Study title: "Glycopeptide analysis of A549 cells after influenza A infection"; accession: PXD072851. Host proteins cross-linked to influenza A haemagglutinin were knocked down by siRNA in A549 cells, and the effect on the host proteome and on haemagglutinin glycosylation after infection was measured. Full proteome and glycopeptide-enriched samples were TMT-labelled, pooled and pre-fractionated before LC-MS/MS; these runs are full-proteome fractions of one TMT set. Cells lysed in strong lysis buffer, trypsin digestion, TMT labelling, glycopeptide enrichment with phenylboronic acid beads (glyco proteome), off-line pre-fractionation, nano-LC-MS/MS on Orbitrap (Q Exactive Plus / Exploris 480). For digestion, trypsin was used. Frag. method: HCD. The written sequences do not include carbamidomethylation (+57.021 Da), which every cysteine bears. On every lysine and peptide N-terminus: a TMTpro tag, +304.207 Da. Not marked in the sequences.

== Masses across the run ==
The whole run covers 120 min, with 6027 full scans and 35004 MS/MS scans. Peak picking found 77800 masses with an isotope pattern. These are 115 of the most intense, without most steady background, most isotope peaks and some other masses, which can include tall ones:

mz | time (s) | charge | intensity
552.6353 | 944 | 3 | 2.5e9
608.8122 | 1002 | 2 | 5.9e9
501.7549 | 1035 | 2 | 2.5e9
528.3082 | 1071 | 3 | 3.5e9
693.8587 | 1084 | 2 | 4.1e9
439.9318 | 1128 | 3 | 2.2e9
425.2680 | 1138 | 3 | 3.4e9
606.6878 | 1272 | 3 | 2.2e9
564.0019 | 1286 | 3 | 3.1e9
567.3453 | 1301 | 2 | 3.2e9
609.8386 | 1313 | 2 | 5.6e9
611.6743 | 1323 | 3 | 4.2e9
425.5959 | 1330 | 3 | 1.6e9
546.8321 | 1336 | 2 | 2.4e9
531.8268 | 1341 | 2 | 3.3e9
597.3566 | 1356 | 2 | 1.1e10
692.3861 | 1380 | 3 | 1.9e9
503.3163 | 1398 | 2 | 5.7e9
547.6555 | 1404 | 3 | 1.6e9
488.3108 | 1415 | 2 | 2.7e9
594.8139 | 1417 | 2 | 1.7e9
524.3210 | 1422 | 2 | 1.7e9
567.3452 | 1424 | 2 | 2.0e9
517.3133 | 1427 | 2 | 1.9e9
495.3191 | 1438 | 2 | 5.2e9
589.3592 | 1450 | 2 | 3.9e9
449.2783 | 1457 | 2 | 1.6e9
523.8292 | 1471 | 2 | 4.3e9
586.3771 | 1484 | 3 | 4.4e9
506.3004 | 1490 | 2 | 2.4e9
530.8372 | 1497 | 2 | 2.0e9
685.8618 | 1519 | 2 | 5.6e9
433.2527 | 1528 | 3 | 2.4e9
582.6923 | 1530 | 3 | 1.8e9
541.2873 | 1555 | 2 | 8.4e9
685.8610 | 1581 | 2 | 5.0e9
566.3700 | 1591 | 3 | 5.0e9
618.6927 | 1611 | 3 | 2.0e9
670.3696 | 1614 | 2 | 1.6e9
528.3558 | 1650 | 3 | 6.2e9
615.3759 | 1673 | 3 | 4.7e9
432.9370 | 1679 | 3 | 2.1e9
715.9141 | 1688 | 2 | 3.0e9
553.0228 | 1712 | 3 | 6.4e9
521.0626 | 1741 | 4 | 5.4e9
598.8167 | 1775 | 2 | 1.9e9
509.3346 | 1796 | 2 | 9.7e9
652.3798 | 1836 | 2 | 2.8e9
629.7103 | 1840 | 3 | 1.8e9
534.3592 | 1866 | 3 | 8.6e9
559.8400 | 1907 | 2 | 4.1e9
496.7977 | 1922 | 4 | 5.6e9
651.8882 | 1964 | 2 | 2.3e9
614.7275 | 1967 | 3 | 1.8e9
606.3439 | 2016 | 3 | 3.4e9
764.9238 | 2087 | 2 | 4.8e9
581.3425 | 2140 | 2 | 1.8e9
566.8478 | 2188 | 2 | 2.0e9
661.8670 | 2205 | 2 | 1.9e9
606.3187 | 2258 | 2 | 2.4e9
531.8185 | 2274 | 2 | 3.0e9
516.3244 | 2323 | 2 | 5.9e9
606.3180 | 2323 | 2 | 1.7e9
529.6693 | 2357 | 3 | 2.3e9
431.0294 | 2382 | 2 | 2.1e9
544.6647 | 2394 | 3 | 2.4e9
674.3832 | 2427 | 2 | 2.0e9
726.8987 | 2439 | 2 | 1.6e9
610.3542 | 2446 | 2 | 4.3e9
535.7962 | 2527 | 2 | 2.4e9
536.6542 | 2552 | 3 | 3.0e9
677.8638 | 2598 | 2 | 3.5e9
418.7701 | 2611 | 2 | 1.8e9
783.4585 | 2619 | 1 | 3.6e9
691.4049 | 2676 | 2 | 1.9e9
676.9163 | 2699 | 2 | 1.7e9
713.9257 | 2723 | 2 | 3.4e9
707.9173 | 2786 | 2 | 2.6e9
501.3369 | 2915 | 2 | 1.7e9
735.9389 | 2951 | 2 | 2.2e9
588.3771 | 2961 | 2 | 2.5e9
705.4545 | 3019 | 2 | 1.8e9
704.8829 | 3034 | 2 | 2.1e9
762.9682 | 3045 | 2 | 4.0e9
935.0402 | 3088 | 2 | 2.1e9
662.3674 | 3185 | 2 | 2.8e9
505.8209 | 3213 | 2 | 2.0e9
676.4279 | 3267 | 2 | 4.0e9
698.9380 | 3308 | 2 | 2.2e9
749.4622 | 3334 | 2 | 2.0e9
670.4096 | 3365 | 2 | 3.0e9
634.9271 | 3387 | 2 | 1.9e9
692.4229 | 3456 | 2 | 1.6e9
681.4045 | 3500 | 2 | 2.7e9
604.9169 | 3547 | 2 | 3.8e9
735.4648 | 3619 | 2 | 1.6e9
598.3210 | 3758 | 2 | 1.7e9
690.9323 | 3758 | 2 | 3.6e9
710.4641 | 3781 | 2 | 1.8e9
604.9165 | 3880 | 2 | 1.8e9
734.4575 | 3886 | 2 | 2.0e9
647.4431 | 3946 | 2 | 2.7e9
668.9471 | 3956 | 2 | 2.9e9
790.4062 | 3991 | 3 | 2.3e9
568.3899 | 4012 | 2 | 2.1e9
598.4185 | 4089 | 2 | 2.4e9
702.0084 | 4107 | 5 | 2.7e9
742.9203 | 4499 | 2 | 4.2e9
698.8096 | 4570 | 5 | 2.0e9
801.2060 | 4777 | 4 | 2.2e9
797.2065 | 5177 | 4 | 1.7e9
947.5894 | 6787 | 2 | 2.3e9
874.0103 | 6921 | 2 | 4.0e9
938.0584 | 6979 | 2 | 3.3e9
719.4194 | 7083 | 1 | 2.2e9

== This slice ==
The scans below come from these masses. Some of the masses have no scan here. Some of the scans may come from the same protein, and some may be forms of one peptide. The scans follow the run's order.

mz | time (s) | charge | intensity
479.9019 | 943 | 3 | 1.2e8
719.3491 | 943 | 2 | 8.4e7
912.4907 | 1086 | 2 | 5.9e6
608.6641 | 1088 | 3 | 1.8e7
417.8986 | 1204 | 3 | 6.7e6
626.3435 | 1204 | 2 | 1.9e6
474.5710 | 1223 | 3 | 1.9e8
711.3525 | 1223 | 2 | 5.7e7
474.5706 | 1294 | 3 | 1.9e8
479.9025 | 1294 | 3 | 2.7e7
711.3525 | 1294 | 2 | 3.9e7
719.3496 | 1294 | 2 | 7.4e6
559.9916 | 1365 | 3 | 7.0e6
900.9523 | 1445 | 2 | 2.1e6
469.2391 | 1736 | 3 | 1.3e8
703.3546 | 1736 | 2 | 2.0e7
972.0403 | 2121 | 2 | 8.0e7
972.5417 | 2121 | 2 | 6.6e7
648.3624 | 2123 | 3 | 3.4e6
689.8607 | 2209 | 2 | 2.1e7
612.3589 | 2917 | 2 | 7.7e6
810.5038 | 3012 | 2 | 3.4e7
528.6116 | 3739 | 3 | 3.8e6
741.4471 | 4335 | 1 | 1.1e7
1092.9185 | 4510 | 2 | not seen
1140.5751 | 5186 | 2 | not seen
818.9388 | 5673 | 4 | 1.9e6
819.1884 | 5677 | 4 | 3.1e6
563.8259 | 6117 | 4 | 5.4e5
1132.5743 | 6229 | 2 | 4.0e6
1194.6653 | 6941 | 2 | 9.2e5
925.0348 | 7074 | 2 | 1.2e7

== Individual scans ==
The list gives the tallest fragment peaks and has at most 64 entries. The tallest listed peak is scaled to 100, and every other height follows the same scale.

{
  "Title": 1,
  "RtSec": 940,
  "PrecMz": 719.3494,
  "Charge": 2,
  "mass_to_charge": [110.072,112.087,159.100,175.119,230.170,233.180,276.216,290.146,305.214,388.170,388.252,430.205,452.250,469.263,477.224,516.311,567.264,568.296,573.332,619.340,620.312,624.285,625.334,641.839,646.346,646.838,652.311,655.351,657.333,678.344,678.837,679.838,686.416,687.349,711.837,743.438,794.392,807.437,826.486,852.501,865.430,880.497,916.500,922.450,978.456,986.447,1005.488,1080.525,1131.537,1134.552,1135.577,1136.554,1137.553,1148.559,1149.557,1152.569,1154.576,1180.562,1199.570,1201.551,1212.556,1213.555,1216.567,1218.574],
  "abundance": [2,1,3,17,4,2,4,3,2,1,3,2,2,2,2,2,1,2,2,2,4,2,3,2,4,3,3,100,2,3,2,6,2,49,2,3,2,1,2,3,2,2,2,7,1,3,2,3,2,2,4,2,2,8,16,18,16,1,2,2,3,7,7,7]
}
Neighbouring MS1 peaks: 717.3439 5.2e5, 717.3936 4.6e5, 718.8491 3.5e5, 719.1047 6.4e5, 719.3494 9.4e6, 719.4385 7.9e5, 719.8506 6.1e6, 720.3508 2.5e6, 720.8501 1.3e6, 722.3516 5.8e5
First choice: M(ox)GAGLGHGM(ox)DR
Confidence: 0.90
Source protein: Heterogeneous nuclear ribonucleoprotein M (HNRNPM, P52272)
Matched peaks: 687.349 precursor-CH4SO++, 175.119 y1, 1148.559 b9, 922.450 y10-CH4SO, 743.438 b6-CH4SO, 290.146 y2, 986.447 y10, 794.392 y8-CH4SO, 110.072 immonium H, 305.214 tag ion, 686.416 b5-CH4SO, 624.285 y6-CH4SO, 430.205 y4-CH4SO, 516.311 b3-CH4SO, 452.250 b1, 880.497 b7-CH4SO, 573.332 b4-CH4SO, 865.430 y9-CH4SO, 112.087 immonium R-NH3, 567.264 y5-CH4SO, 807.437 b6

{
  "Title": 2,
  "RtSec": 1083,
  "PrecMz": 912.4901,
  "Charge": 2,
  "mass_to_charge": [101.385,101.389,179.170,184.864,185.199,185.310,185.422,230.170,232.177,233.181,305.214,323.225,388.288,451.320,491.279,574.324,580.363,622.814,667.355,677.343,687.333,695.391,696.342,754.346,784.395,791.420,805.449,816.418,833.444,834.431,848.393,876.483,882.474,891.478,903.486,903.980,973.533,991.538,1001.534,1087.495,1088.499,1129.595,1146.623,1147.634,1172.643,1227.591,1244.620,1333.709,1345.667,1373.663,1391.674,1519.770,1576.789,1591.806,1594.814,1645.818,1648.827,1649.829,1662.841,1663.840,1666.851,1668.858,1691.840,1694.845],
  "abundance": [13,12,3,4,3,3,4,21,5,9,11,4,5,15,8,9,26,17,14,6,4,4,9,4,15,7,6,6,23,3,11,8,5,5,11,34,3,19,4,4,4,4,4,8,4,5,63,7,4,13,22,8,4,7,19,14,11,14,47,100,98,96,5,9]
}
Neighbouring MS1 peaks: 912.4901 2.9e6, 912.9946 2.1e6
First choice: GEGERPAQN(deam)EK
Confidence: 0.99
Source protein: Heterogeneous nuclear ribonucleoprotein M (HNRNPM, P52272)
Matched peaks: 1244.620 b9, 903.980 precursor-NH3++, 580.363 y2, 833.444 b5, 991.538 y6, 622.814 b9++, 451.320 y1, 667.355 y9++, 1373.663 b10, 305.214 tag ion, 903.486 precursor-H2O++, 574.324 y7++, 491.279 b2, 876.483 y5-H2O, 1147.634 y7, 1333.709 y9, 816.418 b5-NH3, 677.343 b4, 805.449 a5, 1227.591 b9-NH3, 1345.667 a10, 695.391 y3, 1129.595 b8, 1001.534 b7, 687.333 b10++, 973.533 y6-H2O

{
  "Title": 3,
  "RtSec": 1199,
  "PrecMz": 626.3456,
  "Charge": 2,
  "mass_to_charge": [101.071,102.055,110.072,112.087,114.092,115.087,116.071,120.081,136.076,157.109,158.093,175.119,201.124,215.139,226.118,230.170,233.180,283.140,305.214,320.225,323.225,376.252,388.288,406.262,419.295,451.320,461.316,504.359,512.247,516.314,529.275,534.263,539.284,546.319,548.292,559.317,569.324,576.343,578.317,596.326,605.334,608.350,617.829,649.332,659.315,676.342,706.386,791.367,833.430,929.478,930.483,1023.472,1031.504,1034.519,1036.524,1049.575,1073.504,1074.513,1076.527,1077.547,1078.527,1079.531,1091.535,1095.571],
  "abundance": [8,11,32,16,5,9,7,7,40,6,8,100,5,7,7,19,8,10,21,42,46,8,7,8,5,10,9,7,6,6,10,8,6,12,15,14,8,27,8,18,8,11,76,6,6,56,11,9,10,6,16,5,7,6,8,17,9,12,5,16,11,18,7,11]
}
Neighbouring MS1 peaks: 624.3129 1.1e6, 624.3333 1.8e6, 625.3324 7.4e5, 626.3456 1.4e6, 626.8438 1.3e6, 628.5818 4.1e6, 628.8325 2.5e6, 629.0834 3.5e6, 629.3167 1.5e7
First choice: RDFPQER
Confidence: 0.95
Source protein: CCR4-NOT transcription complex subunit 1 (CNOT1, A5YKK6)
Matched peaks: 175.119 y1, 617.829 precursor-NH3++, 676.342 y5, 576.343 b2, 305.214 tag ion, 112.087 immonium R-NH3, 559.317 b2-NH3, 706.386 b3-NH3, 102.055 immonium E, 529.275 y4, 461.316 b1, 791.367 y6, 101.071 immonium Q, 158.093 y1-NH3, 120.081 immonium F, 512.247 y4-NH3, 539.284 b6++, 157.109 y1-H2O, 659.315 y5-NH3

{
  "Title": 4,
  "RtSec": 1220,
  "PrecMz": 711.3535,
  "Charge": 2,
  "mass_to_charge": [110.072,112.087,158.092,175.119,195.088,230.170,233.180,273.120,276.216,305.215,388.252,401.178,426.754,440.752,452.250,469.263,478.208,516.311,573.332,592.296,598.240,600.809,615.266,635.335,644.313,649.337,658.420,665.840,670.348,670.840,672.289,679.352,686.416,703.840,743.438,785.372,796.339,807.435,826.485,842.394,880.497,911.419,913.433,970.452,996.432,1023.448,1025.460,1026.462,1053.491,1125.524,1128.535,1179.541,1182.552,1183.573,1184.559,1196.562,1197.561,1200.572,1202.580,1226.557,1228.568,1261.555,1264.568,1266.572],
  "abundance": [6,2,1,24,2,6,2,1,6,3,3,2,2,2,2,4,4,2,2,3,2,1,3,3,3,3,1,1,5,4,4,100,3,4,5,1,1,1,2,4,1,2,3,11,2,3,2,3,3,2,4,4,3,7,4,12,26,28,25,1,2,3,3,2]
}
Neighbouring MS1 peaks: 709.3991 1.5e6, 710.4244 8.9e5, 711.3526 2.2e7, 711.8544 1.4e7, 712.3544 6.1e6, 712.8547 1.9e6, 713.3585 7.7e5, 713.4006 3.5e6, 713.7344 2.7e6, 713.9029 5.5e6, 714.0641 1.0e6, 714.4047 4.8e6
Compared with scan 1, this peptide measures about 15.99 Da lighter. Shared peaks include that scan's b1, b6 and y1. Moved by the same mass: that scan's y10 to 970.452.
First choice: M(ox)GAGLGHGMDR
Confidence: 0.99
Source protein: Heterogeneous nuclear ribonucleoprotein M (HNRNPM, P52272)
Matched peaks: 679.352 precursor-CH4SO++, 175.119 y1, 970.452 y10, 110.072 immonium H, 743.438 b6-CH4SO, 478.208 y4, 672.289 y6, 842.394 y8, 913.433 y9, 615.266 y5, 305.215 tag ion, 686.416 b5-CH4SO, 573.332 b4-CH4SO, 598.240 y5-NH3, 452.250 b1, 516.311 b3-CH4SO, 112.087 immonium R-NH3, 807.435 b6, 273.120 y2-NH3, 880.497 b7-CH4SO, 785.372 y7, 158.092 y1-NH3

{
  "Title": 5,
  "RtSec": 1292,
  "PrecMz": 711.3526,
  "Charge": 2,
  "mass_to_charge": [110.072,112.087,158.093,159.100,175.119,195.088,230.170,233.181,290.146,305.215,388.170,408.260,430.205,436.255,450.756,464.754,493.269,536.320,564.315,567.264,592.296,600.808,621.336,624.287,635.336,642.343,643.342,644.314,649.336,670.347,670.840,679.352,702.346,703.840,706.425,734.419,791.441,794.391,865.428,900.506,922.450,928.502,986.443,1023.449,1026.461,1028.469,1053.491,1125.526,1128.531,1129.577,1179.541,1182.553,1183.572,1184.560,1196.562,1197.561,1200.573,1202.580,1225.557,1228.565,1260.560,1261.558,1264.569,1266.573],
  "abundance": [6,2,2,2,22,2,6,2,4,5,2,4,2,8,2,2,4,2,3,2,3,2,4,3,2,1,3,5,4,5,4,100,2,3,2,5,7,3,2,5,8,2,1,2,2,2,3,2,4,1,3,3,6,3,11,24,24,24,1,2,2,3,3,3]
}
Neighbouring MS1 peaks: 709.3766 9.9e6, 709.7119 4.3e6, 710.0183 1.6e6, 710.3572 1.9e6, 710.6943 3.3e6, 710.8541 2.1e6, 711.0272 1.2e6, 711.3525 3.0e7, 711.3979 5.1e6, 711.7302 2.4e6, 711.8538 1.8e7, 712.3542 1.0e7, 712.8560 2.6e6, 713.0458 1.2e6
Relative to scan 1, this peptide measures about 15.99 Da lighter. Recurring here: scan 1's y1, y2 and y10. Shifted by that mass: scan 1's b1 to 436.255, b6 to 791.441.
First choice: MGAGLGHGM(ox)DR
Confidence: 0.99
Source protein: Heterogeneous nuclear ribonucleoprotein M (HNRNPM, P52272)
Matched peaks: 679.352 precursor-CH4SO++, 175.119 y1, 436.255 b1, 922.450 y10-CH4SO, 791.441 b6, 110.072 immonium H, 734.419 b5, 900.506 a7, 305.215 tag ion, 621.336 b4, 408.260 a1, 290.146 y2, 564.315 b3, 794.391 y8-CH4SO, 624.287 y6-CH4SO, 430.205 y4-CH4SO, 706.425 a5, 464.754 b7++, 567.264 y5-CH4SO, 928.502 b7, 112.087 immonium R-NH3, 158.093 y1-NH3, 702.346 precursor-H2O++, 536.320 a3, 865.428 y9-CH4SO, 986.443 y10

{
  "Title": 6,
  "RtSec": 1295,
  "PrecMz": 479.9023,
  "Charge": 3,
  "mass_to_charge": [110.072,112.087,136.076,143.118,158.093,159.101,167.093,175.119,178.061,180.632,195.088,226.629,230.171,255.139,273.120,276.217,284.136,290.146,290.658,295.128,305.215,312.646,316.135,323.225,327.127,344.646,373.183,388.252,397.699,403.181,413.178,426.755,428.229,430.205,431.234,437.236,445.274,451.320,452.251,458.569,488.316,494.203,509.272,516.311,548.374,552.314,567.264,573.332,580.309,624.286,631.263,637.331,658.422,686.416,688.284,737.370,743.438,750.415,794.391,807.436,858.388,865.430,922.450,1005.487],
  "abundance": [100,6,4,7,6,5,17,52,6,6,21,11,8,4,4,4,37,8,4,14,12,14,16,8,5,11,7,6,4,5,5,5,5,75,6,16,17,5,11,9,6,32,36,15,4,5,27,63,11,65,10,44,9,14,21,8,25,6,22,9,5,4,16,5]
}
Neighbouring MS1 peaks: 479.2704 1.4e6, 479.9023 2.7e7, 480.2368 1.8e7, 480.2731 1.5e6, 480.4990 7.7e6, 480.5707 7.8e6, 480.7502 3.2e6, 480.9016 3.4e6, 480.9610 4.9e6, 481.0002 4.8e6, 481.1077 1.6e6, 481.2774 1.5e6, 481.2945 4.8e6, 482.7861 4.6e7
The same neutral mass as scan 1, at another charge, but 6 min later. Shared peaks include scan 1's b1, b6, y1 and y2.
First choice: M(ox)GAGLGHGM(ox)DR
Confidence: 0.99
Source protein: Heterogeneous nuclear ribonucleoprotein M (HNRNPM, P52272)
Matched peaks: 110.072 immonium H, 430.205 y4-CH4SO, 624.286 y6-CH4SO, 573.332 b4-CH4SO, 175.119 y1, 637.331 b4, 284.136 y5-CH4SO++, 509.272 b2, 494.203 y4, 567.264 y5-CH4SO, 743.438 b6-CH4SO, 794.391 y8-CH4SO, 688.284 y6, 445.274 b2-CH4SO, 316.135 y5++, 922.450 y10-CH4SO, 516.311 b3-CH4SO, 312.646 y6-CH4SO++, 686.416 b5-CH4SO, 305.215 tag ion, 580.309 b3, 344.646 y6++, 452.251 b1, 631.263 y5, 458.569 precursor-CH4SO+++, 807.436 b6, 290.146 y2, 737.370 y7-CH4SO, 373.183 y3-CH4SO, 112.087 immonium R-NH3, 750.415 b5, 158.093 y1-NH3, 552.314 a3, 858.388 y8, 273.120 y2-NH3, 865.430 y9-CH4SO

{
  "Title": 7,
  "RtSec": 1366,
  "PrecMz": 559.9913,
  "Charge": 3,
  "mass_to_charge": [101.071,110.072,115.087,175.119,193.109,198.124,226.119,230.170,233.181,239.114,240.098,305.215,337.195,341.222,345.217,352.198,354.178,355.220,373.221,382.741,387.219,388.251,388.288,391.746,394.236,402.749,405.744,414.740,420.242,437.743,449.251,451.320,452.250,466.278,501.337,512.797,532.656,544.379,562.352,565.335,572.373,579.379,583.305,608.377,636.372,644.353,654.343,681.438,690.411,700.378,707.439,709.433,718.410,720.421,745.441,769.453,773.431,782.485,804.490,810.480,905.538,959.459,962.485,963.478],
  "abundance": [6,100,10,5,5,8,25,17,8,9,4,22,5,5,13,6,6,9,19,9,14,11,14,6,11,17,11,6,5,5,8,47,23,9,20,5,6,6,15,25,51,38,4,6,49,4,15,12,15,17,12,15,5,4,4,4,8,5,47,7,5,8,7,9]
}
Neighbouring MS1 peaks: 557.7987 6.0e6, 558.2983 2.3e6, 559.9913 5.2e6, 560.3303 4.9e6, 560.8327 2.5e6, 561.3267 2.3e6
First choice: M(ox)LAHTPQQK
Confidence: 0.99
Source protein: CCR4-NOT transcription complex subunit 1 (CNOT1, A5YKK6)
Matched peaks: 110.072 immonium H, 572.373 b3-CH4SO, 636.372 b3, 804.490 y4, 451.320 y1, 579.379 y2, 226.119 PQ internal, 565.335 b2, 452.250 b1, 305.215 tag ion, 501.337 b2-CH4SO, 402.749 y4++, 690.411 y3-NH3, 562.352 y2-NH3, 709.433 b4-CH4SO, 387.219 b4++, 707.439 y3, 394.236 y4-NH3++, 239.114 HT internal, 198.124 PQ-CO internal, 773.431 b4, 810.480 b5-CH4SO, 608.377 a3, 354.178 PQQ internal, 101.071 immonium Q, 905.538 y5, 437.743 b5++, 512.797 y6-H2O++, 745.441 a4

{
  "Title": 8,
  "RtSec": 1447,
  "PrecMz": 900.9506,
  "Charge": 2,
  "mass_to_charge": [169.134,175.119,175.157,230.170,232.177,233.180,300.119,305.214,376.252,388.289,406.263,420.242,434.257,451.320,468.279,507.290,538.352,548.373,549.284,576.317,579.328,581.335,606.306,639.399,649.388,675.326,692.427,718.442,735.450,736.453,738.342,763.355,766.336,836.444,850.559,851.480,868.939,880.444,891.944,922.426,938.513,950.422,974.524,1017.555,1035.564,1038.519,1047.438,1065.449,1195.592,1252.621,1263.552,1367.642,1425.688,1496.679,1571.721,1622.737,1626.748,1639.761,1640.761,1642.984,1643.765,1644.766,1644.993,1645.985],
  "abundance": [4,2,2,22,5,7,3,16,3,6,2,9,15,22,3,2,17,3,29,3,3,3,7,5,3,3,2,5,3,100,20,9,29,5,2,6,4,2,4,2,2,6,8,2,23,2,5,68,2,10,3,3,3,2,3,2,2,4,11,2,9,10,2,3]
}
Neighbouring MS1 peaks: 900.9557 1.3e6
First choice: EDGCPSDPTSK
Confidence: 0.99
Source protein: Zinc finger protein 131 (ZNF131, P52739)
Matched peaks: 736.453 y4, 1065.449 b7, 549.284 b2, 766.336 b4, 1035.564 y7, 451.320 y1, 738.342 a4, 538.352 y2, 305.214 tag ion, 434.257 b1, 1252.621 y9, 606.306 b3, 950.422 b6, 851.480 y5, 1047.438 b7-H2O, 718.442 y4-H2O, 639.399 y3, 891.944 precursor-H2O++, 1367.642 y10, 675.326 y10-H2O++, 300.119 PSD internal, 1263.552 b9, 406.263 a1, 922.426 a6, 938.513 y6, 1017.555 y7-H2O, 1195.592 y8

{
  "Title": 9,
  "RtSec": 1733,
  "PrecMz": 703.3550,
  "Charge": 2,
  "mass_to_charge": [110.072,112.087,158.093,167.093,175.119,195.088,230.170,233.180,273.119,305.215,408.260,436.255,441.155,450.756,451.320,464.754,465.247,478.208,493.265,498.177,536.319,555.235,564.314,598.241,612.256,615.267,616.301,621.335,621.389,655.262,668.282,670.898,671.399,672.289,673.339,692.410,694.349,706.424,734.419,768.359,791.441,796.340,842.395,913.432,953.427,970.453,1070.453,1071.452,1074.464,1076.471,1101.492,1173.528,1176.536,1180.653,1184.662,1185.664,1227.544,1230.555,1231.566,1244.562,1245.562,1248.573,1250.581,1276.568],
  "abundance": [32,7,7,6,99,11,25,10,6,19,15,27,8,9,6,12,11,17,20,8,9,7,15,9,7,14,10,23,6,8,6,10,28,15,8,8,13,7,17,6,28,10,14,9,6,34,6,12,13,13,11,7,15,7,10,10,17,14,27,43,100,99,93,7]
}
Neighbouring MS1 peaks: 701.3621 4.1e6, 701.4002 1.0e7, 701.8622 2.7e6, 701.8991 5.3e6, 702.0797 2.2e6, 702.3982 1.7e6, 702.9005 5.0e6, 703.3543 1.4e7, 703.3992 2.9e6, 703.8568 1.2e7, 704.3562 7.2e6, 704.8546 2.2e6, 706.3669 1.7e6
Against scan 5, this peptide measures about 16.00 Da lighter. Recurring here: scan 5's b1, b3, b4, b5, b6, b7++ and y1. Shifted by that mass: that scan's y10 to 970.453.
First choice: MGAGLGHGMDR
Confidence: 0.99
Source protein: Heterogeneous nuclear ribonucleoprotein M (HNRNPM, P52272)
Matched peaks: 175.119 y1, 970.453 y10, 110.072 immonium H, 791.441 b6, 436.255 b1, 621.335 b4, 493.265 b8++, 305.215 tag ion, 478.208 y4, 734.419 b5, 672.289 y6, 564.314 b3, 408.260 a1, 615.267 y5, 842.395 y8, 694.349 precursor-H2O++, 464.754 b7++, 195.088 GH internal, 616.301 b10++, 598.241 y5-NH3, 536.319 a3, 913.432 y9, 441.155 HGMD internal, 655.262 y6-NH3, 112.087 immonium R-NH3, 706.424 a5, 158.093 y1-NH3, 167.093 GH-CO internal, 273.119 y2-NH3, 953.427 y10-NH3

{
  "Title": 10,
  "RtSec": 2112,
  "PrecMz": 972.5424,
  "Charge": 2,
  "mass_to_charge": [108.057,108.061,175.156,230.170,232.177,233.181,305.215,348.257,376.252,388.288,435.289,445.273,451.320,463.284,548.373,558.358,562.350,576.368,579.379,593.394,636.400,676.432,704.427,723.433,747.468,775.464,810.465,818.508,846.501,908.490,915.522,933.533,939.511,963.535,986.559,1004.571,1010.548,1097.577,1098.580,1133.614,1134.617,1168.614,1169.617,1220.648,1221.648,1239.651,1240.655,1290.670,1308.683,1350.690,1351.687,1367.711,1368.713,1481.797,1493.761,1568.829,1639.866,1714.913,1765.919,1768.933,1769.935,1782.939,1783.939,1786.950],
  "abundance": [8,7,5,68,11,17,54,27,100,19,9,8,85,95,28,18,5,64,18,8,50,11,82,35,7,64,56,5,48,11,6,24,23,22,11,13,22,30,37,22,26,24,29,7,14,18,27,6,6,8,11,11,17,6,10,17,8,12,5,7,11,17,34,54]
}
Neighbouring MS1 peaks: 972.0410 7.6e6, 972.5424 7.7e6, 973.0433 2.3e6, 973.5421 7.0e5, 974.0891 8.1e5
First choice: ASIQAASAESSGQK isolated at M+1
Confidence: 0.99
Source protein: Deoxynucleotidyltransferase terminal-interacting protein 2 (DNTTIP2, Q5QJE6)
Matched peaks: 376.252 b1, 463.284 b2, 451.320 y1, 704.427 b4, 576.368 b3, 775.464 b5, 810.465 y5, 305.215 tag ion, 636.400 y3, 846.501 b6, 1098.580 y8 M+1, 723.433 y4, 1097.577 y8, 1169.617 y9 M+1, 548.373 a3, 1240.655 y10 M+1, 348.257 a1, 1134.617 b9 M+1, 933.533 b7, 1168.614 y9, 939.511 y6, 1133.614 b9, 1010.548 y7, 963.535 precursor-NH3++, 1239.651 y10, 579.379 y2, 558.358 b3-H2O, 1368.713 y11 M+1, 1221.648 y10-H2O, 1004.571 b8, 676.432 a4, 986.559 b8-H2O, 1367.711 y11, 1351.687 y11-NH3 M+1, 435.289 a2, 445.273 b2-H2O, 1350.690 y11-NH3, 1220.648 b10, 747.468 a5, 915.522 b7-H2O, 818.508 a6, 562.350 y2-NH3

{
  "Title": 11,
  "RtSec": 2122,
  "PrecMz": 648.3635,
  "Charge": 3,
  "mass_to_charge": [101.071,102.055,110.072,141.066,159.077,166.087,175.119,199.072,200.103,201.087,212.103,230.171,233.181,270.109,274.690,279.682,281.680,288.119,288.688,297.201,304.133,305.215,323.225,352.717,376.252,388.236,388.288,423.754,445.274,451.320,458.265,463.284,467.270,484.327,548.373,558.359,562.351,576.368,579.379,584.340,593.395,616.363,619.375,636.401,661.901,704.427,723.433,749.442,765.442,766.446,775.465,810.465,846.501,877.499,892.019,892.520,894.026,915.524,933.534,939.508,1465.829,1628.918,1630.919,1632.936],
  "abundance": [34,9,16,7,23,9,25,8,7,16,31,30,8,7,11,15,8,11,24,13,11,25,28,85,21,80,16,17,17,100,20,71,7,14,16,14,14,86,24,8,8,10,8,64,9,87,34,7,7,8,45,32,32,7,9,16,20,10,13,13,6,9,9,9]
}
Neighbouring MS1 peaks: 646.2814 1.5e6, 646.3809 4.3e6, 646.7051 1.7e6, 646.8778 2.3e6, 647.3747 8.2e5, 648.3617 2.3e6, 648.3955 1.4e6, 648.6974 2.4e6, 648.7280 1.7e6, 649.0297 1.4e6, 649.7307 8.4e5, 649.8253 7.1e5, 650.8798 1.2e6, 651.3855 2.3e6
First choice: ASIQAASAESSGQK
Confidence: 0.99
Source protein: Deoxynucleotidyltransferase terminal-interacting protein 2 (DNTTIP2, Q5QJE6)
Matched peaks: 451.320 y1, 704.427 b4, 576.368 b3, 463.284 b2, 636.401 y3, 775.465 b5, 723.433 y4, 101.071 immonium Q, 846.501 b6, 810.465 y5, 305.215 tag ion, 579.379 y2, 159.077 AS internal, 376.252 b1, 445.274 b2-H2O, 548.373 a3, 201.087 AE internal, 562.351 y2-NH3, 558.359 b3-H2O, 939.508 y6, 933.534 b7, 288.119 SAE internal, 915.524 b7-H2O, 102.055 immonium E, 619.375 y3-NH3, 281.680 y2-NH3++, 141.066 AS-H2O internal, 270.109 SAE-H2O internal, 200.103 QA internal

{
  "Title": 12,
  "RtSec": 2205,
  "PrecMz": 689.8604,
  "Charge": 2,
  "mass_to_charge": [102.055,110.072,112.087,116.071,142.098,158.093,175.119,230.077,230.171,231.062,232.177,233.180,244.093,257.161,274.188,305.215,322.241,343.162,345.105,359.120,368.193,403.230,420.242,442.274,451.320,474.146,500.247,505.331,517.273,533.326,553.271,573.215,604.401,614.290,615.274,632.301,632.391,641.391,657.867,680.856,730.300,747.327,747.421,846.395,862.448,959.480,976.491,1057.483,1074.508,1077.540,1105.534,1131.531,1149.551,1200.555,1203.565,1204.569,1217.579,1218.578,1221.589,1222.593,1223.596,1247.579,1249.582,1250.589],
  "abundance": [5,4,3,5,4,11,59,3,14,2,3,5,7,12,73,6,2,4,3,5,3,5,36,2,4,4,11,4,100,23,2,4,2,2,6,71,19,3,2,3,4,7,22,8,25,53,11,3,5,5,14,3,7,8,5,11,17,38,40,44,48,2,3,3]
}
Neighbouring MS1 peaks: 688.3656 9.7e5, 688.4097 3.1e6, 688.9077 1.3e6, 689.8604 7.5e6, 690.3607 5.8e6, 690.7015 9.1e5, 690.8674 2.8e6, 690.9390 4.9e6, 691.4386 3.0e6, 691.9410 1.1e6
First choice: DIVDDNEVR
Confidence: 0.99
Source protein: AT-rich interactive domain-containing protein 2 (ARID2, Q68CP9)
Matched peaks: 517.273 y4, 274.188 y2, 632.301 y5, 175.119 y1, 959.480 y8, 420.242 b1, 862.448 b5, 533.326 b2, 747.421 b4, 632.391 b3, 1105.534 b7, 257.161 y2-NH3, 500.247 y4-NH3, 158.093 y1-NH3, 976.491 b6, 846.395 y7, 747.327 y6, 244.093 NE internal, 305.215 tag ion, 615.274 y5-NH3, 403.230 y3, 102.055 immonium E, 359.120 DNE internal, 1077.540 a7, 730.300 y6-NH3, 474.146 DDNE internal, 505.331 a2, 343.162 NEV internal, 112.087 immonium R-NH3, 345.105 DDN internal, 680.856 precursor-H2O++, 230.077 DN internal, 231.062 DD internal, 614.290 y5-H2O, 604.401 a3

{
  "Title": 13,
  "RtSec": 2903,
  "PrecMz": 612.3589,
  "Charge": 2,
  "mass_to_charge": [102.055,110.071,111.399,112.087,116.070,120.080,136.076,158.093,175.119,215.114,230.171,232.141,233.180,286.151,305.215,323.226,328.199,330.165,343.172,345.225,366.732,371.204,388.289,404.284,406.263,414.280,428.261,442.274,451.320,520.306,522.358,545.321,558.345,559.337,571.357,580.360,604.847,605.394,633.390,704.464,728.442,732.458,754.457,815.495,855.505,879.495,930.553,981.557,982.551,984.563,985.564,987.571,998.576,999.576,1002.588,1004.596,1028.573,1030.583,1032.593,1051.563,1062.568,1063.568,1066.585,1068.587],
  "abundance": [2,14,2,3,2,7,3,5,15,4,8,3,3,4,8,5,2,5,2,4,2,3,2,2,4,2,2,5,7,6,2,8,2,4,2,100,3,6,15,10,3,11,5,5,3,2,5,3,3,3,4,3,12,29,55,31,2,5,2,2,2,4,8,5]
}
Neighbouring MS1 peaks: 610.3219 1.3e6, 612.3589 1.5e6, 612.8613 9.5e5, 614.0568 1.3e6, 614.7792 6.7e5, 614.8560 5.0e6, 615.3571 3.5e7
First choice: TGGIVM(ox)LGR
Confidence: 0.90
Source protein: Acetoacetyl-CoA synthetase (AACS, Q86V21)
Matched peaks: 580.360 precursor-CH4SO++, 633.390 b4, 175.119 y1, 732.458 b5, 704.464 a5, 305.215 tag ion, 605.394 a4, 520.306 b3, 158.093 y1-NH3, 815.495 b6-CH4SO, 754.457 y8-CH4SO, 345.225 y3, 406.263 b1, 215.114 y2-NH3, 112.087 immonium R-NH3, 232.141 y2, 879.495 b6, 428.261 y4-CH4SO, 328.199 y3-NH3

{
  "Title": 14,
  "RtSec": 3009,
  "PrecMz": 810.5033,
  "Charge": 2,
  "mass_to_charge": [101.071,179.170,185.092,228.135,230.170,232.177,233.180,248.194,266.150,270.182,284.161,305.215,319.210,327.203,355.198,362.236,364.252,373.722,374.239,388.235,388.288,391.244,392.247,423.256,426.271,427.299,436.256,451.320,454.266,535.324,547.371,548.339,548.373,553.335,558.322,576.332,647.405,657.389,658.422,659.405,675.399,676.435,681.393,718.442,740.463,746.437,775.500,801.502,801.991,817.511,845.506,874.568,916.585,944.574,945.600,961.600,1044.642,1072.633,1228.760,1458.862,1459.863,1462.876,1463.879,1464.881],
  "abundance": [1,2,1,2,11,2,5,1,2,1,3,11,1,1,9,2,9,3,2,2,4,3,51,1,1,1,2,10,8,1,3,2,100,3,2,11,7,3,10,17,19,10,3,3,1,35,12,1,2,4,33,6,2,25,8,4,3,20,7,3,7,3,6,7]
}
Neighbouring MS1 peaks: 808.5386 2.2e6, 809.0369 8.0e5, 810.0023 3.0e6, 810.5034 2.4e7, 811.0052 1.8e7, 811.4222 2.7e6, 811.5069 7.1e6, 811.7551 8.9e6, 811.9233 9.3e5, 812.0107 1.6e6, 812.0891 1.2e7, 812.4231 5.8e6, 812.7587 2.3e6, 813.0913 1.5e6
First choice: SPSVAVVQPK
Confidence: 0.99
Source protein: Electrogenic aspartate/glutamate antiporter SLC25A12, mitochondrial (SLC25A12, O75746)
Matched peaks: 548.373 y2, 392.247 b1, 746.437 b5, 845.506 b6, 944.574 b7, 1072.633 b8, 675.399 b4, 659.405 y3-NH3, 775.500 y4, 305.215 tag ion, 576.332 b3, 451.320 y1, 676.435 y3, 658.422 y3-H2O, 355.198 PSVA internal, 364.252 a1, 945.600 y6, 454.266 PSVAV internal, 647.405 a4, 1228.760 y9, 874.568 y5, 817.511 a6, 553.335 PSVAVV internal, 657.389 b4-H2O, 1044.642 a8, 284.161 PSV internal, 718.442 a5, 548.339 a3, 266.150 PSV-H2O internal, 916.585 a7, 228.135 VQ internal, 558.322 b3-H2O, 801.991 precursor-NH3++, 801.502 precursor-H2O++, 270.182 VAV internal, 101.071 immonium Q, 185.092 PS internal, 327.203 VVQ internal

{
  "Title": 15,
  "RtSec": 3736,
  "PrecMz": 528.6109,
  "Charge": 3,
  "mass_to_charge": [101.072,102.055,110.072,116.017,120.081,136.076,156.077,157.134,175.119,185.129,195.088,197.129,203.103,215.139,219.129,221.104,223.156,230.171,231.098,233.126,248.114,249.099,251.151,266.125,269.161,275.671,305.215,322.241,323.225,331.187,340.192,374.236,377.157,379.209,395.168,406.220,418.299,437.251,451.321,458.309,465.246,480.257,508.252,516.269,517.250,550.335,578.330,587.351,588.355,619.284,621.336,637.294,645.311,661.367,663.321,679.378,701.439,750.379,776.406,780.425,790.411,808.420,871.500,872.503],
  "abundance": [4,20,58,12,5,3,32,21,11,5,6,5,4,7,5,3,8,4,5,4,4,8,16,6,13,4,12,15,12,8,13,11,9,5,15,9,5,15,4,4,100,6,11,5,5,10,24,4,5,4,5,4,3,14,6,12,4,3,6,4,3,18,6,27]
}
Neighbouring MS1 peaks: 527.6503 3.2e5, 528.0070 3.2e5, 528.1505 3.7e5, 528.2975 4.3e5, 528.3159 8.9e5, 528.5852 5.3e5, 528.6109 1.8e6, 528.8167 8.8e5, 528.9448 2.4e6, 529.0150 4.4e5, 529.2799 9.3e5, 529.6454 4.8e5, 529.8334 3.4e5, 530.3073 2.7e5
First choice: CITELEQHLH
Confidence: 0.99
Source protein: CCR4-NOT transcription complex subunit 1 (CNOT1, A5YKK6)
Matched peaks: 465.246 b1, 110.072 immonium H, 156.077 y1, 578.330 b2, 102.055 immonium E, 808.420 b4, 251.151 y2-H2O, 395.168 EQH internal, 437.251 a1, 661.367 b3-H2O, 269.161 y2, 305.215 tag ion, 679.378 b3, 508.252 LEQH internal, 550.335 a2, 406.220 y3, 377.157 EQH-H2O internal, 215.139 IT internal, 663.321 y5, 776.406 y6, 266.125 QH internal, 379.209 QHL internal, 197.129 IT-H2O internal, 517.250 y4-NH3, 231.098 TE internal, 516.269 y4-H2O, 101.072 immonium Q, 780.425 a4, 203.103 TE-CO internal, 645.311 y5-H2O, 790.411 b4-H2O

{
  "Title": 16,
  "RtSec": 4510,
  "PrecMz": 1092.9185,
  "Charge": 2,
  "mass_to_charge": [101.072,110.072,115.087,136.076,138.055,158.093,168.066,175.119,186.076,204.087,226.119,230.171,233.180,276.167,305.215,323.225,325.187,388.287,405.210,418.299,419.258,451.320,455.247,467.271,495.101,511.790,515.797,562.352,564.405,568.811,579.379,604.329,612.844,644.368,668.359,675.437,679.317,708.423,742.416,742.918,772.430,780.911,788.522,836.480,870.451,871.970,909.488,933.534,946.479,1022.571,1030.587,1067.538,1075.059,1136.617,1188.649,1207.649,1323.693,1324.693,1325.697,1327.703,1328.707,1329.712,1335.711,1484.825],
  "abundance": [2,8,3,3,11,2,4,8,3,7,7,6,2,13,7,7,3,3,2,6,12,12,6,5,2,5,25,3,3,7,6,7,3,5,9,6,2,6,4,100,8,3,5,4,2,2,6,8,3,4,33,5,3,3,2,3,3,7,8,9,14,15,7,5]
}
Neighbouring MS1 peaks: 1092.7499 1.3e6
First choice: unassigned

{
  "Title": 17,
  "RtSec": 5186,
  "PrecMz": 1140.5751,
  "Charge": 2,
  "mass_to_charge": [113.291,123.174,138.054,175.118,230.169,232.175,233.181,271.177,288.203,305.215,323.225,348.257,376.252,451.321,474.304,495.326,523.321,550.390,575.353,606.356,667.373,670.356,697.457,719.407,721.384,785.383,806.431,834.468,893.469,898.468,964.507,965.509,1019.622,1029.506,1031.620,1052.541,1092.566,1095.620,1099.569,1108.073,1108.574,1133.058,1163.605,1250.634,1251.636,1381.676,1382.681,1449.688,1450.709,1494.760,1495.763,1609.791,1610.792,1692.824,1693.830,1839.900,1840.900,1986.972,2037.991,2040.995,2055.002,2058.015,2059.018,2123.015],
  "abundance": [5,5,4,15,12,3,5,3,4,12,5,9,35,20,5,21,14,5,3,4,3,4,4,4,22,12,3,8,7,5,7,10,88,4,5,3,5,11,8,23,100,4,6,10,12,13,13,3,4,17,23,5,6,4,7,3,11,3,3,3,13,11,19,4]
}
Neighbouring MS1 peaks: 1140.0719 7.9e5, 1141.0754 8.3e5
First choice: AFM(ox)DIMSAQASSGSTSVLR isolated at M+1
Confidence: 0.99
Source protein: RRP12-like protein (RRP12, Q5JTH9)
Matched peaks: 1108.574 precursor-CH4SO++ M+1, 376.252 b1, 1108.073 precursor-CH4SO++, 1495.763 y15 M+1, 721.384 b4-CH4SO, 495.326 a2, 1494.760 y15, 175.118 y1, 523.321 b2, 1382.681 y14 M+1, 1381.676 y14, 785.383 b4, 305.215 tag ion, 1251.636 b9-CH4SO, 1840.900 y18-CH4SO M+1, 1250.634 y13, 965.509 b6-CH4SO, 348.257 a1, 834.468 b5-CH4SO, 964.507 y10, 1693.830 y17-CH4SO M+1, 893.469 y9, 1163.605 y12, 1610.792 y16 M+1, 898.468 b5, 1092.566 y11, 1609.791 y16, 474.304 y4, 1029.506 b6, 719.407 y7, 606.356 b3-CH4SO, 670.356 b3, 288.203 y2, 1692.824 y17-CH4SO, 1052.541 b7-CH4SO, 1839.900 y18-CH4SO, 271.177 y2-NH3, 806.431 y8, 575.353 y5

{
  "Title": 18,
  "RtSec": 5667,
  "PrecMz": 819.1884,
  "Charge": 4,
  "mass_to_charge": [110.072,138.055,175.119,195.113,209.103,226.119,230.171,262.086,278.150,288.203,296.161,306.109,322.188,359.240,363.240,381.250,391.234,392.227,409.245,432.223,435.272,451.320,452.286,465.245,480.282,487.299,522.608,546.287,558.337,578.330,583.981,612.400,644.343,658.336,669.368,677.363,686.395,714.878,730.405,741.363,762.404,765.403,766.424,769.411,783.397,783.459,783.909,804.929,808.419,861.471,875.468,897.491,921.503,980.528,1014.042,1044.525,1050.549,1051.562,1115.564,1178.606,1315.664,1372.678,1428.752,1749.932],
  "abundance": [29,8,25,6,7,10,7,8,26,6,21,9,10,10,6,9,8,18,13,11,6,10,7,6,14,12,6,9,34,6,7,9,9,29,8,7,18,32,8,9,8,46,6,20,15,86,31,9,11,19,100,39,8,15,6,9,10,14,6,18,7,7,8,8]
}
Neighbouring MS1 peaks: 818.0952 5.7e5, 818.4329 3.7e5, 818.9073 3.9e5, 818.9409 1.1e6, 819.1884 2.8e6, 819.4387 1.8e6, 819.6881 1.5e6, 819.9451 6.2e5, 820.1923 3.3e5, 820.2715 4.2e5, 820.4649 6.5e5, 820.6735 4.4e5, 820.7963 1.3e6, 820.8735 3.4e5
First choice: CITELEQHLHAIPPTLAM(ox)NPQAQALR isolated at M+1
Confidence: 0.99
Source protein: CCR4-NOT transcription complex subunit 1 (CNOT1, A5YKK6)
Matched peaks: 875.468 b12++, 897.491 y8, 558.337 y5, 714.878 b9++, 110.072 immonium H, 658.336 b8++, 278.150 PPT-H2O internal, 175.119 y1, 296.161 PPT internal, 392.227 y7++, 1178.606 b7, 686.395 y6, 980.528 y9-CH4SO, 480.282 PPTLA internal, 1051.562 y10-CH4SO, 409.245 IPPT internal, 487.299 y4, 808.419 b4, 359.240 y3, 1050.549 b6, 322.188 LHA internal, 226.119 PQ internal, 546.287 b11+++, 1044.525 y9, 1749.932 b12, 669.368 y6-NH3, 730.405 y14-CH4SO++, 921.503 b5, 762.404 y14++, 1428.752 b9, 262.086 M(ox)N internal, 583.981 b12+++, 1315.664 b8, 209.103 HA internal, 766.424 y7-NH3, 522.608 b10+++, 1115.564 y10, 1014.042 b15-H2O++, 465.245 b1, 288.203 y2, 195.113 PP internal, 435.272 LHAI internal, 578.330 b2

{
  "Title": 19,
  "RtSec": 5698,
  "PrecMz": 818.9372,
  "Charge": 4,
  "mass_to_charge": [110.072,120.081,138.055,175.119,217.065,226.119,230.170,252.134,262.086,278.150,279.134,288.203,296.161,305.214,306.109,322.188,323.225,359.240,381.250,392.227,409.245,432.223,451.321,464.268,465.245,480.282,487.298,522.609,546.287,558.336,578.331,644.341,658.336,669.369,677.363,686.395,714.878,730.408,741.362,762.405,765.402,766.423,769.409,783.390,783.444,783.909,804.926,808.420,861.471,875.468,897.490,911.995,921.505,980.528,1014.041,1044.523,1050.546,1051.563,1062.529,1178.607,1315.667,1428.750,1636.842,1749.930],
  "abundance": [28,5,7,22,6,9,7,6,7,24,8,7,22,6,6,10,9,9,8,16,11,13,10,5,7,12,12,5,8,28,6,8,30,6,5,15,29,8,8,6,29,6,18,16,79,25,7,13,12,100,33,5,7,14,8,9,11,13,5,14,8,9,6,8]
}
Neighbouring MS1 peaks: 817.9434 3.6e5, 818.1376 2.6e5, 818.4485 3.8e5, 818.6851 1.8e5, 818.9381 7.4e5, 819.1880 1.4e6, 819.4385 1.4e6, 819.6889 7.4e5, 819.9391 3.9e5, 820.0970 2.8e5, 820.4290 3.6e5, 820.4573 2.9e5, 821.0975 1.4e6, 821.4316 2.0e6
Relative to scan 15, the neutral mass is about 1688.91 Da heavier. The peaks in common include scan 15's b1, b2 and b4.
First choice: CITELEQHLHAIPPTLAM(ox)NPQAQALR
Confidence: 0.99
Source protein: CCR4-NOT transcription complex subunit 1 (CNOT1, A5YKK6)
Matched peaks: 875.468 b12++, 783.444 y7, 897.490 y8, 658.336 b8++, 714.878 b9++, 110.072 immonium H, 558.336 y5, 278.150 PPT-H2O internal, 175.119 y1, 296.161 PPT internal, 392.227 y7++, 686.395 y6, 1178.607 b7, 980.528 y9-CH4SO, 1051.563 y10-CH4SO, 808.420 b4, 487.298 y4, 480.282 PPTLA internal, 1050.546 b6, 409.245 IPPT internal, 322.188 LHA internal, 1044.523 y9, 1428.750 b9, 359.240 y3, 226.119 PQ internal, 1749.930 b12, 546.287 b11+++, 730.408 y14-CH4SO++, 1014.041 b15-H2O++, 1315.667 b8, 262.086 M(ox)N internal, 921.505 b5, 465.245 b1, 288.203 y2, 1636.842 b11, 766.423 y7-NH3, 578.331 b2, 305.214 tag ion, 669.369 y6-NH3, 762.405 y14++, 522.609 b10+++

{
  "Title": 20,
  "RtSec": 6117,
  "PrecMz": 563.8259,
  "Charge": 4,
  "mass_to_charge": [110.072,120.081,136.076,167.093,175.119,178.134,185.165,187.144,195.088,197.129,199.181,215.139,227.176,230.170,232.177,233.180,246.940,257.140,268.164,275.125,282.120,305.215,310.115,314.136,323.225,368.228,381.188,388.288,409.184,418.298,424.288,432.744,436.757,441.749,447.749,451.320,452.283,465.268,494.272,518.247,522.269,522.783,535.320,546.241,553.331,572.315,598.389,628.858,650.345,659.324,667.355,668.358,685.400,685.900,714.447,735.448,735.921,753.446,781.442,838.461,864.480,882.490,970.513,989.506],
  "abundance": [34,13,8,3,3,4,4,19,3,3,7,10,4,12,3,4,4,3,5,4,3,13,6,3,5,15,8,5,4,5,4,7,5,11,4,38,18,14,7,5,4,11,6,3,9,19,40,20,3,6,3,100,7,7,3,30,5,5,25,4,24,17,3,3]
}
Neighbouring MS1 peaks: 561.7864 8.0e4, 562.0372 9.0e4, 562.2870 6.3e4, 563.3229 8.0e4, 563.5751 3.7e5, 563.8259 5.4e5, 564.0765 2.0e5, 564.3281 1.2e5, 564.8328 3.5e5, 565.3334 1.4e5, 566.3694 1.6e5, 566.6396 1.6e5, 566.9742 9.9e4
First choice: FTDITLIVDGHHFK isolated at M+1
Confidence: 0.99
Source protein: Zinc finger protein 131 (ZNF131, P52739)
Matched peaks: 668.358 b3, 598.389 y2, 451.320 y1, 110.072 immonium H, 735.448 y3, 781.442 b4, 864.480 b5-H2O, 628.858 y8++, 572.315 y7++, 187.144 IT-CO internal, 452.283 b1, 882.490 b5, 368.228 y3++, 465.268 y5++, 120.081 immonium F, 305.215 tag ion, 522.783 y6++, 215.139 IT internal, 553.331 b2, 685.900 y9++ M+1, 685.400 y9++, 199.181 LI-CO internal, 535.320 b2-H2O, 310.115 DGH internal, 436.757 y4++, 753.446 a4, 735.921 y10++, 409.184 VDGH internal, 275.125 HH internal, 424.288 a1, 227.176 LI internal, 650.345 b3-H2O, 197.129 IT-H2O internal, 195.088 GH internal, 167.093 GH-CO internal

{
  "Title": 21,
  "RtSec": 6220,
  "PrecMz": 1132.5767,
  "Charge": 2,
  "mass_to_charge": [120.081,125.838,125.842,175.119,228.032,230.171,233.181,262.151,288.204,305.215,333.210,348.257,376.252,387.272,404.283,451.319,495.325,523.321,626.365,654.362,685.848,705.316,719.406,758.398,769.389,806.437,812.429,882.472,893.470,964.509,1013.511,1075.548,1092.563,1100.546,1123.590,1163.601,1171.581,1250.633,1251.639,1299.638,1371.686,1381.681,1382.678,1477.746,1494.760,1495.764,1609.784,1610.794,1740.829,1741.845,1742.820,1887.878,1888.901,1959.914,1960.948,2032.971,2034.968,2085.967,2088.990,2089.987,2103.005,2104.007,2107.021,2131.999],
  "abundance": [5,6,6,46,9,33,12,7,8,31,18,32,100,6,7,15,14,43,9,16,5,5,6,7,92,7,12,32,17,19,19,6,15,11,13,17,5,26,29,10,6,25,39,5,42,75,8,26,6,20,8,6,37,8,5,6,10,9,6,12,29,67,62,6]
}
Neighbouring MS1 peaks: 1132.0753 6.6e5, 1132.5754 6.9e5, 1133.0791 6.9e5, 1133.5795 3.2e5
First choice: AFMDIMSAQASSGSTSVLR isolated at M+1
Confidence: 0.99
Source protein: RRP12-like protein (RRP12, Q5JTH9)
Matched peaks: 376.252 b1, 769.389 b4, 1495.764 y15 M+1, 175.119 y1, 523.321 b2, 1494.760 y15, 1382.678 y14 M+1, 882.472 b5, 348.257 a1, 305.215 tag ion, 1251.639 y13 M+1, 1610.794 y16 M+1, 1250.633 y13, 1381.681 y14, 1741.845 y17 M+1, 964.509 y10, 1013.511 b6, 1163.601 y12, 893.470 y9, 654.362 b3, 1092.563 y11, 495.325 a2, 1100.546 b7, 1299.638 b9, 626.365 a3, 1609.784 y16, 288.204 y2, 806.437 y8, 719.406 y7, 1075.548 y11-NH3, 387.272 y3, 1740.829 y17, 120.081 immonium F, 1171.581 b8, 1477.746 y15-NH3

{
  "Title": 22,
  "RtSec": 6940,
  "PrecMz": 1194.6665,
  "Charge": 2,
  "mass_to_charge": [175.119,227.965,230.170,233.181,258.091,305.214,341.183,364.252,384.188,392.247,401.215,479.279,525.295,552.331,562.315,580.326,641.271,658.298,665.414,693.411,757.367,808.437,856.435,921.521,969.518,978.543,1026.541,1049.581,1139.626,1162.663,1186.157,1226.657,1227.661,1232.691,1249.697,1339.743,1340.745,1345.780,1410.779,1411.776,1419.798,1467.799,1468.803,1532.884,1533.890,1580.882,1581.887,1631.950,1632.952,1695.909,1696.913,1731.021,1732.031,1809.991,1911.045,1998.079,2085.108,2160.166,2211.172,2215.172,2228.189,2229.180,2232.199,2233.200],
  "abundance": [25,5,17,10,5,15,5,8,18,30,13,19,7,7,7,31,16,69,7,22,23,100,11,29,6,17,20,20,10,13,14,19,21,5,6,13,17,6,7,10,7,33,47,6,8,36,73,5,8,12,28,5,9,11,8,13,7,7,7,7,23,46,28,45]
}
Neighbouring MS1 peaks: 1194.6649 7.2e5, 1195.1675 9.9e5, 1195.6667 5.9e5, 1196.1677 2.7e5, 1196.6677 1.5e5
First choice: SSTLDIGALSLGLVVPCPER
Confidence: 0.99
Source protein: Rab11 family-interacting protein 1 (RAB11FIP1, Q6WKZ4)
Matched peaks: 808.437 b5, 658.298 y5, 1468.803 y14 M+1, 1580.882 y15, 1467.799 y14, 580.326 b3, 392.247 b1, 921.521 b6, 175.119 y1, 757.367 y6, 693.411 b4, 1227.661 y11 M+1, 1049.581 b8, 1026.541 y9, 1226.657 y11, 479.279 b2, 384.188 y3-NH3, 1340.745 y12 M+1, 978.543 b7, 641.271 y5-NH3, 305.214 tag ion, 1186.157 precursor-NH3++, 401.215 y3, 1339.743 y12, 1162.663 b9, 1695.909 y16, 856.435 y7, 1411.776 y13 M+1, 1139.626 y10, 1732.031 b15 M+1, 364.252 a1, 1632.952 b14 M+1, 1533.890 b13 M+1, 1410.779 y13, 1419.798 b12, 562.315 b3-H2O, 665.414 a4, 552.331 a3, 1249.697 b10, 1532.884 b13, 969.518 y8, 258.091 PC internal, 1731.021 b15, 1631.950 b14

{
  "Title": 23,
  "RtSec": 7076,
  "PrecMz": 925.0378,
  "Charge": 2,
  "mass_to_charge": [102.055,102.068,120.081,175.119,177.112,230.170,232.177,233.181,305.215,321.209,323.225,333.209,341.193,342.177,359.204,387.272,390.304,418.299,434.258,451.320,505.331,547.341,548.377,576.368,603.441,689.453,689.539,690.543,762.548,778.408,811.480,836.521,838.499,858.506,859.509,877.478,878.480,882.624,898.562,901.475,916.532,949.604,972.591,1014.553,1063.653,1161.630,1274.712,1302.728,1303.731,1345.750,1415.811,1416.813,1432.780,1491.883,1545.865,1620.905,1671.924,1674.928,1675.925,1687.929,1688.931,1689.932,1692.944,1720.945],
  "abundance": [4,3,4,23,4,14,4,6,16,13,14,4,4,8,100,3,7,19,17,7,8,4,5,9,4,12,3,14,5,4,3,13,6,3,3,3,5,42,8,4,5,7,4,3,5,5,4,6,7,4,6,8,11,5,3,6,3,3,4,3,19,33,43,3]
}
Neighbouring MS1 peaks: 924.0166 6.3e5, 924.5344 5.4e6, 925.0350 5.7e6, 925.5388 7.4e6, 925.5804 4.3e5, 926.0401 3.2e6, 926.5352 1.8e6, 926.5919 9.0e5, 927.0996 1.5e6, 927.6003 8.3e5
First choice: EICAVLAAVTEVIR isolated at M+1
Confidence: 0.75
Source protein: RRP12-like protein (RRP12, Q5JTH9), if the peptide is right
Matched peaks: 175.119 y1, 434.258 b1, 305.215 tag ion, 878.480 b5 M+1, 102.055 immonium E, 547.341 b2, 778.408 b4, 387.272 y3, 859.509 y8 M+1, 877.478 b5, 858.506 y8

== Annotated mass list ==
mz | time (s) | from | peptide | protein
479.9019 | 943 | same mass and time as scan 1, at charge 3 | M(ox)GAGLGHGM(ox)DR | HNRNPM
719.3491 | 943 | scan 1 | M(ox)GAGLGHGM(ox)DR | HNRNPM
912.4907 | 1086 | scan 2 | GEGERPAQN(deam)EK | HNRNPM
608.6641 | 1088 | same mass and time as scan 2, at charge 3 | GEGERPAQN(deam)EK | HNRNPM
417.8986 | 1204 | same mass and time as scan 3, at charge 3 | RDFPQER | CNOT1
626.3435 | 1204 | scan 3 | RDFPQER | CNOT1
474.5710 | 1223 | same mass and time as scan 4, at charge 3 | M(ox)GAGLGHGMDR | HNRNPM
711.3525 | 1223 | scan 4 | M(ox)GAGLGHGMDR | HNRNPM
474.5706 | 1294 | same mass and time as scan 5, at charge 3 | MGAGLGHGM(ox)DR | HNRNPM
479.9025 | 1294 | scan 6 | M(ox)GAGLGHGM(ox)DR | HNRNPM
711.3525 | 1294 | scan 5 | MGAGLGHGM(ox)DR | HNRNPM
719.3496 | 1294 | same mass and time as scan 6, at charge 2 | M(ox)GAGLGHGM(ox)DR | HNRNPM
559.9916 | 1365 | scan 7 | M(ox)LAHTPQQK | CNOT1
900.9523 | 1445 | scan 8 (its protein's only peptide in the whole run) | EDGCPSDPTSK | ZNF131 (rests on one peptide)
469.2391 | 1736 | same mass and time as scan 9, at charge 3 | MGAGLGHGMDR | HNRNPM
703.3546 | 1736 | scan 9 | MGAGLGHGMDR | HNRNPM
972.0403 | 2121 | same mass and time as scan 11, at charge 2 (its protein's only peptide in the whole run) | ASIQAASAESSGQK | DNTTIP2 (rests on one peptide)
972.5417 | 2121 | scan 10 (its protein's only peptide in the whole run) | ASIQAASAESSGQK isolated at M+1 | DNTTIP2 (rests on one peptide)
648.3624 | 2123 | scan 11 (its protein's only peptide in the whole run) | ASIQAASAESSGQK | DNTTIP2 (rests on one peptide)
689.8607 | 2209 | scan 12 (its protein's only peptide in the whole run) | DIVDDNEVR | ARID2 (rests on one peptide)
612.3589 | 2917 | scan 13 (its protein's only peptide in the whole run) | TGGIVM(ox)LGR | AACS (rests on one peptide)
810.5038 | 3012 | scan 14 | SPSVAVVQPK | SLC25A12
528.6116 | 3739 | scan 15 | CITELEQHLH | CNOT1
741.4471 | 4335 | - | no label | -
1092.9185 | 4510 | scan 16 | no label | -
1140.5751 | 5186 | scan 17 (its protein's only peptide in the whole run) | AFM(ox)DIMSAQASSGSTSVLR isolated at M+1 | RRP12 (rests on one peptide)
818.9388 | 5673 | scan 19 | CITELEQHLHAIPPTLAM(ox)NPQAQALR | CNOT1
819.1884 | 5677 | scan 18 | CITELEQHLHAIPPTLAM(ox)NPQAQALR isolated at M+1 | CNOT1
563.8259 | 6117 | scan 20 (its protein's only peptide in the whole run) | FTDITLIVDGHHFK isolated at M+1 | ZNF131 (rests on one peptide)
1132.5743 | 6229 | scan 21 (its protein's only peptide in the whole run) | AFMDIMSAQASSGSTSVLR isolated at M+1 | RRP12 (rests on one peptide)
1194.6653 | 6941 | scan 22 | SSTLDIGALSLGLVVPCPER | RAB11FIP1
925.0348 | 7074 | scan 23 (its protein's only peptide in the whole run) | EICAVLAAVTEVIR isolated at M+1 (uncertain) | RRP12, if the peptide is right (rests on one peptide)

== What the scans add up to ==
- Scans 1, 2, 4, 5, 6 and 9: 2 peptides of Heterogeneous nuclear ribonucleoprotein M (HNRNPM, P52272). These scans cover residues 38-48 and 419-429 of its 730 residues.
- Scans 3, 7, 15, 18 and 19: 4 peptides of CCR4-NOT transcription complex subunit 1 (CNOT1, A5YKK6). These scans cover residues 212-218, 1615-1640 and 2051-2059 of its 2376 residues.
- Scans 8 and 20: 2 peptides of Zinc finger protein 131 (ZNF131, P52739). These scans cover residues 33-46 and 232-242 of its 623 residues.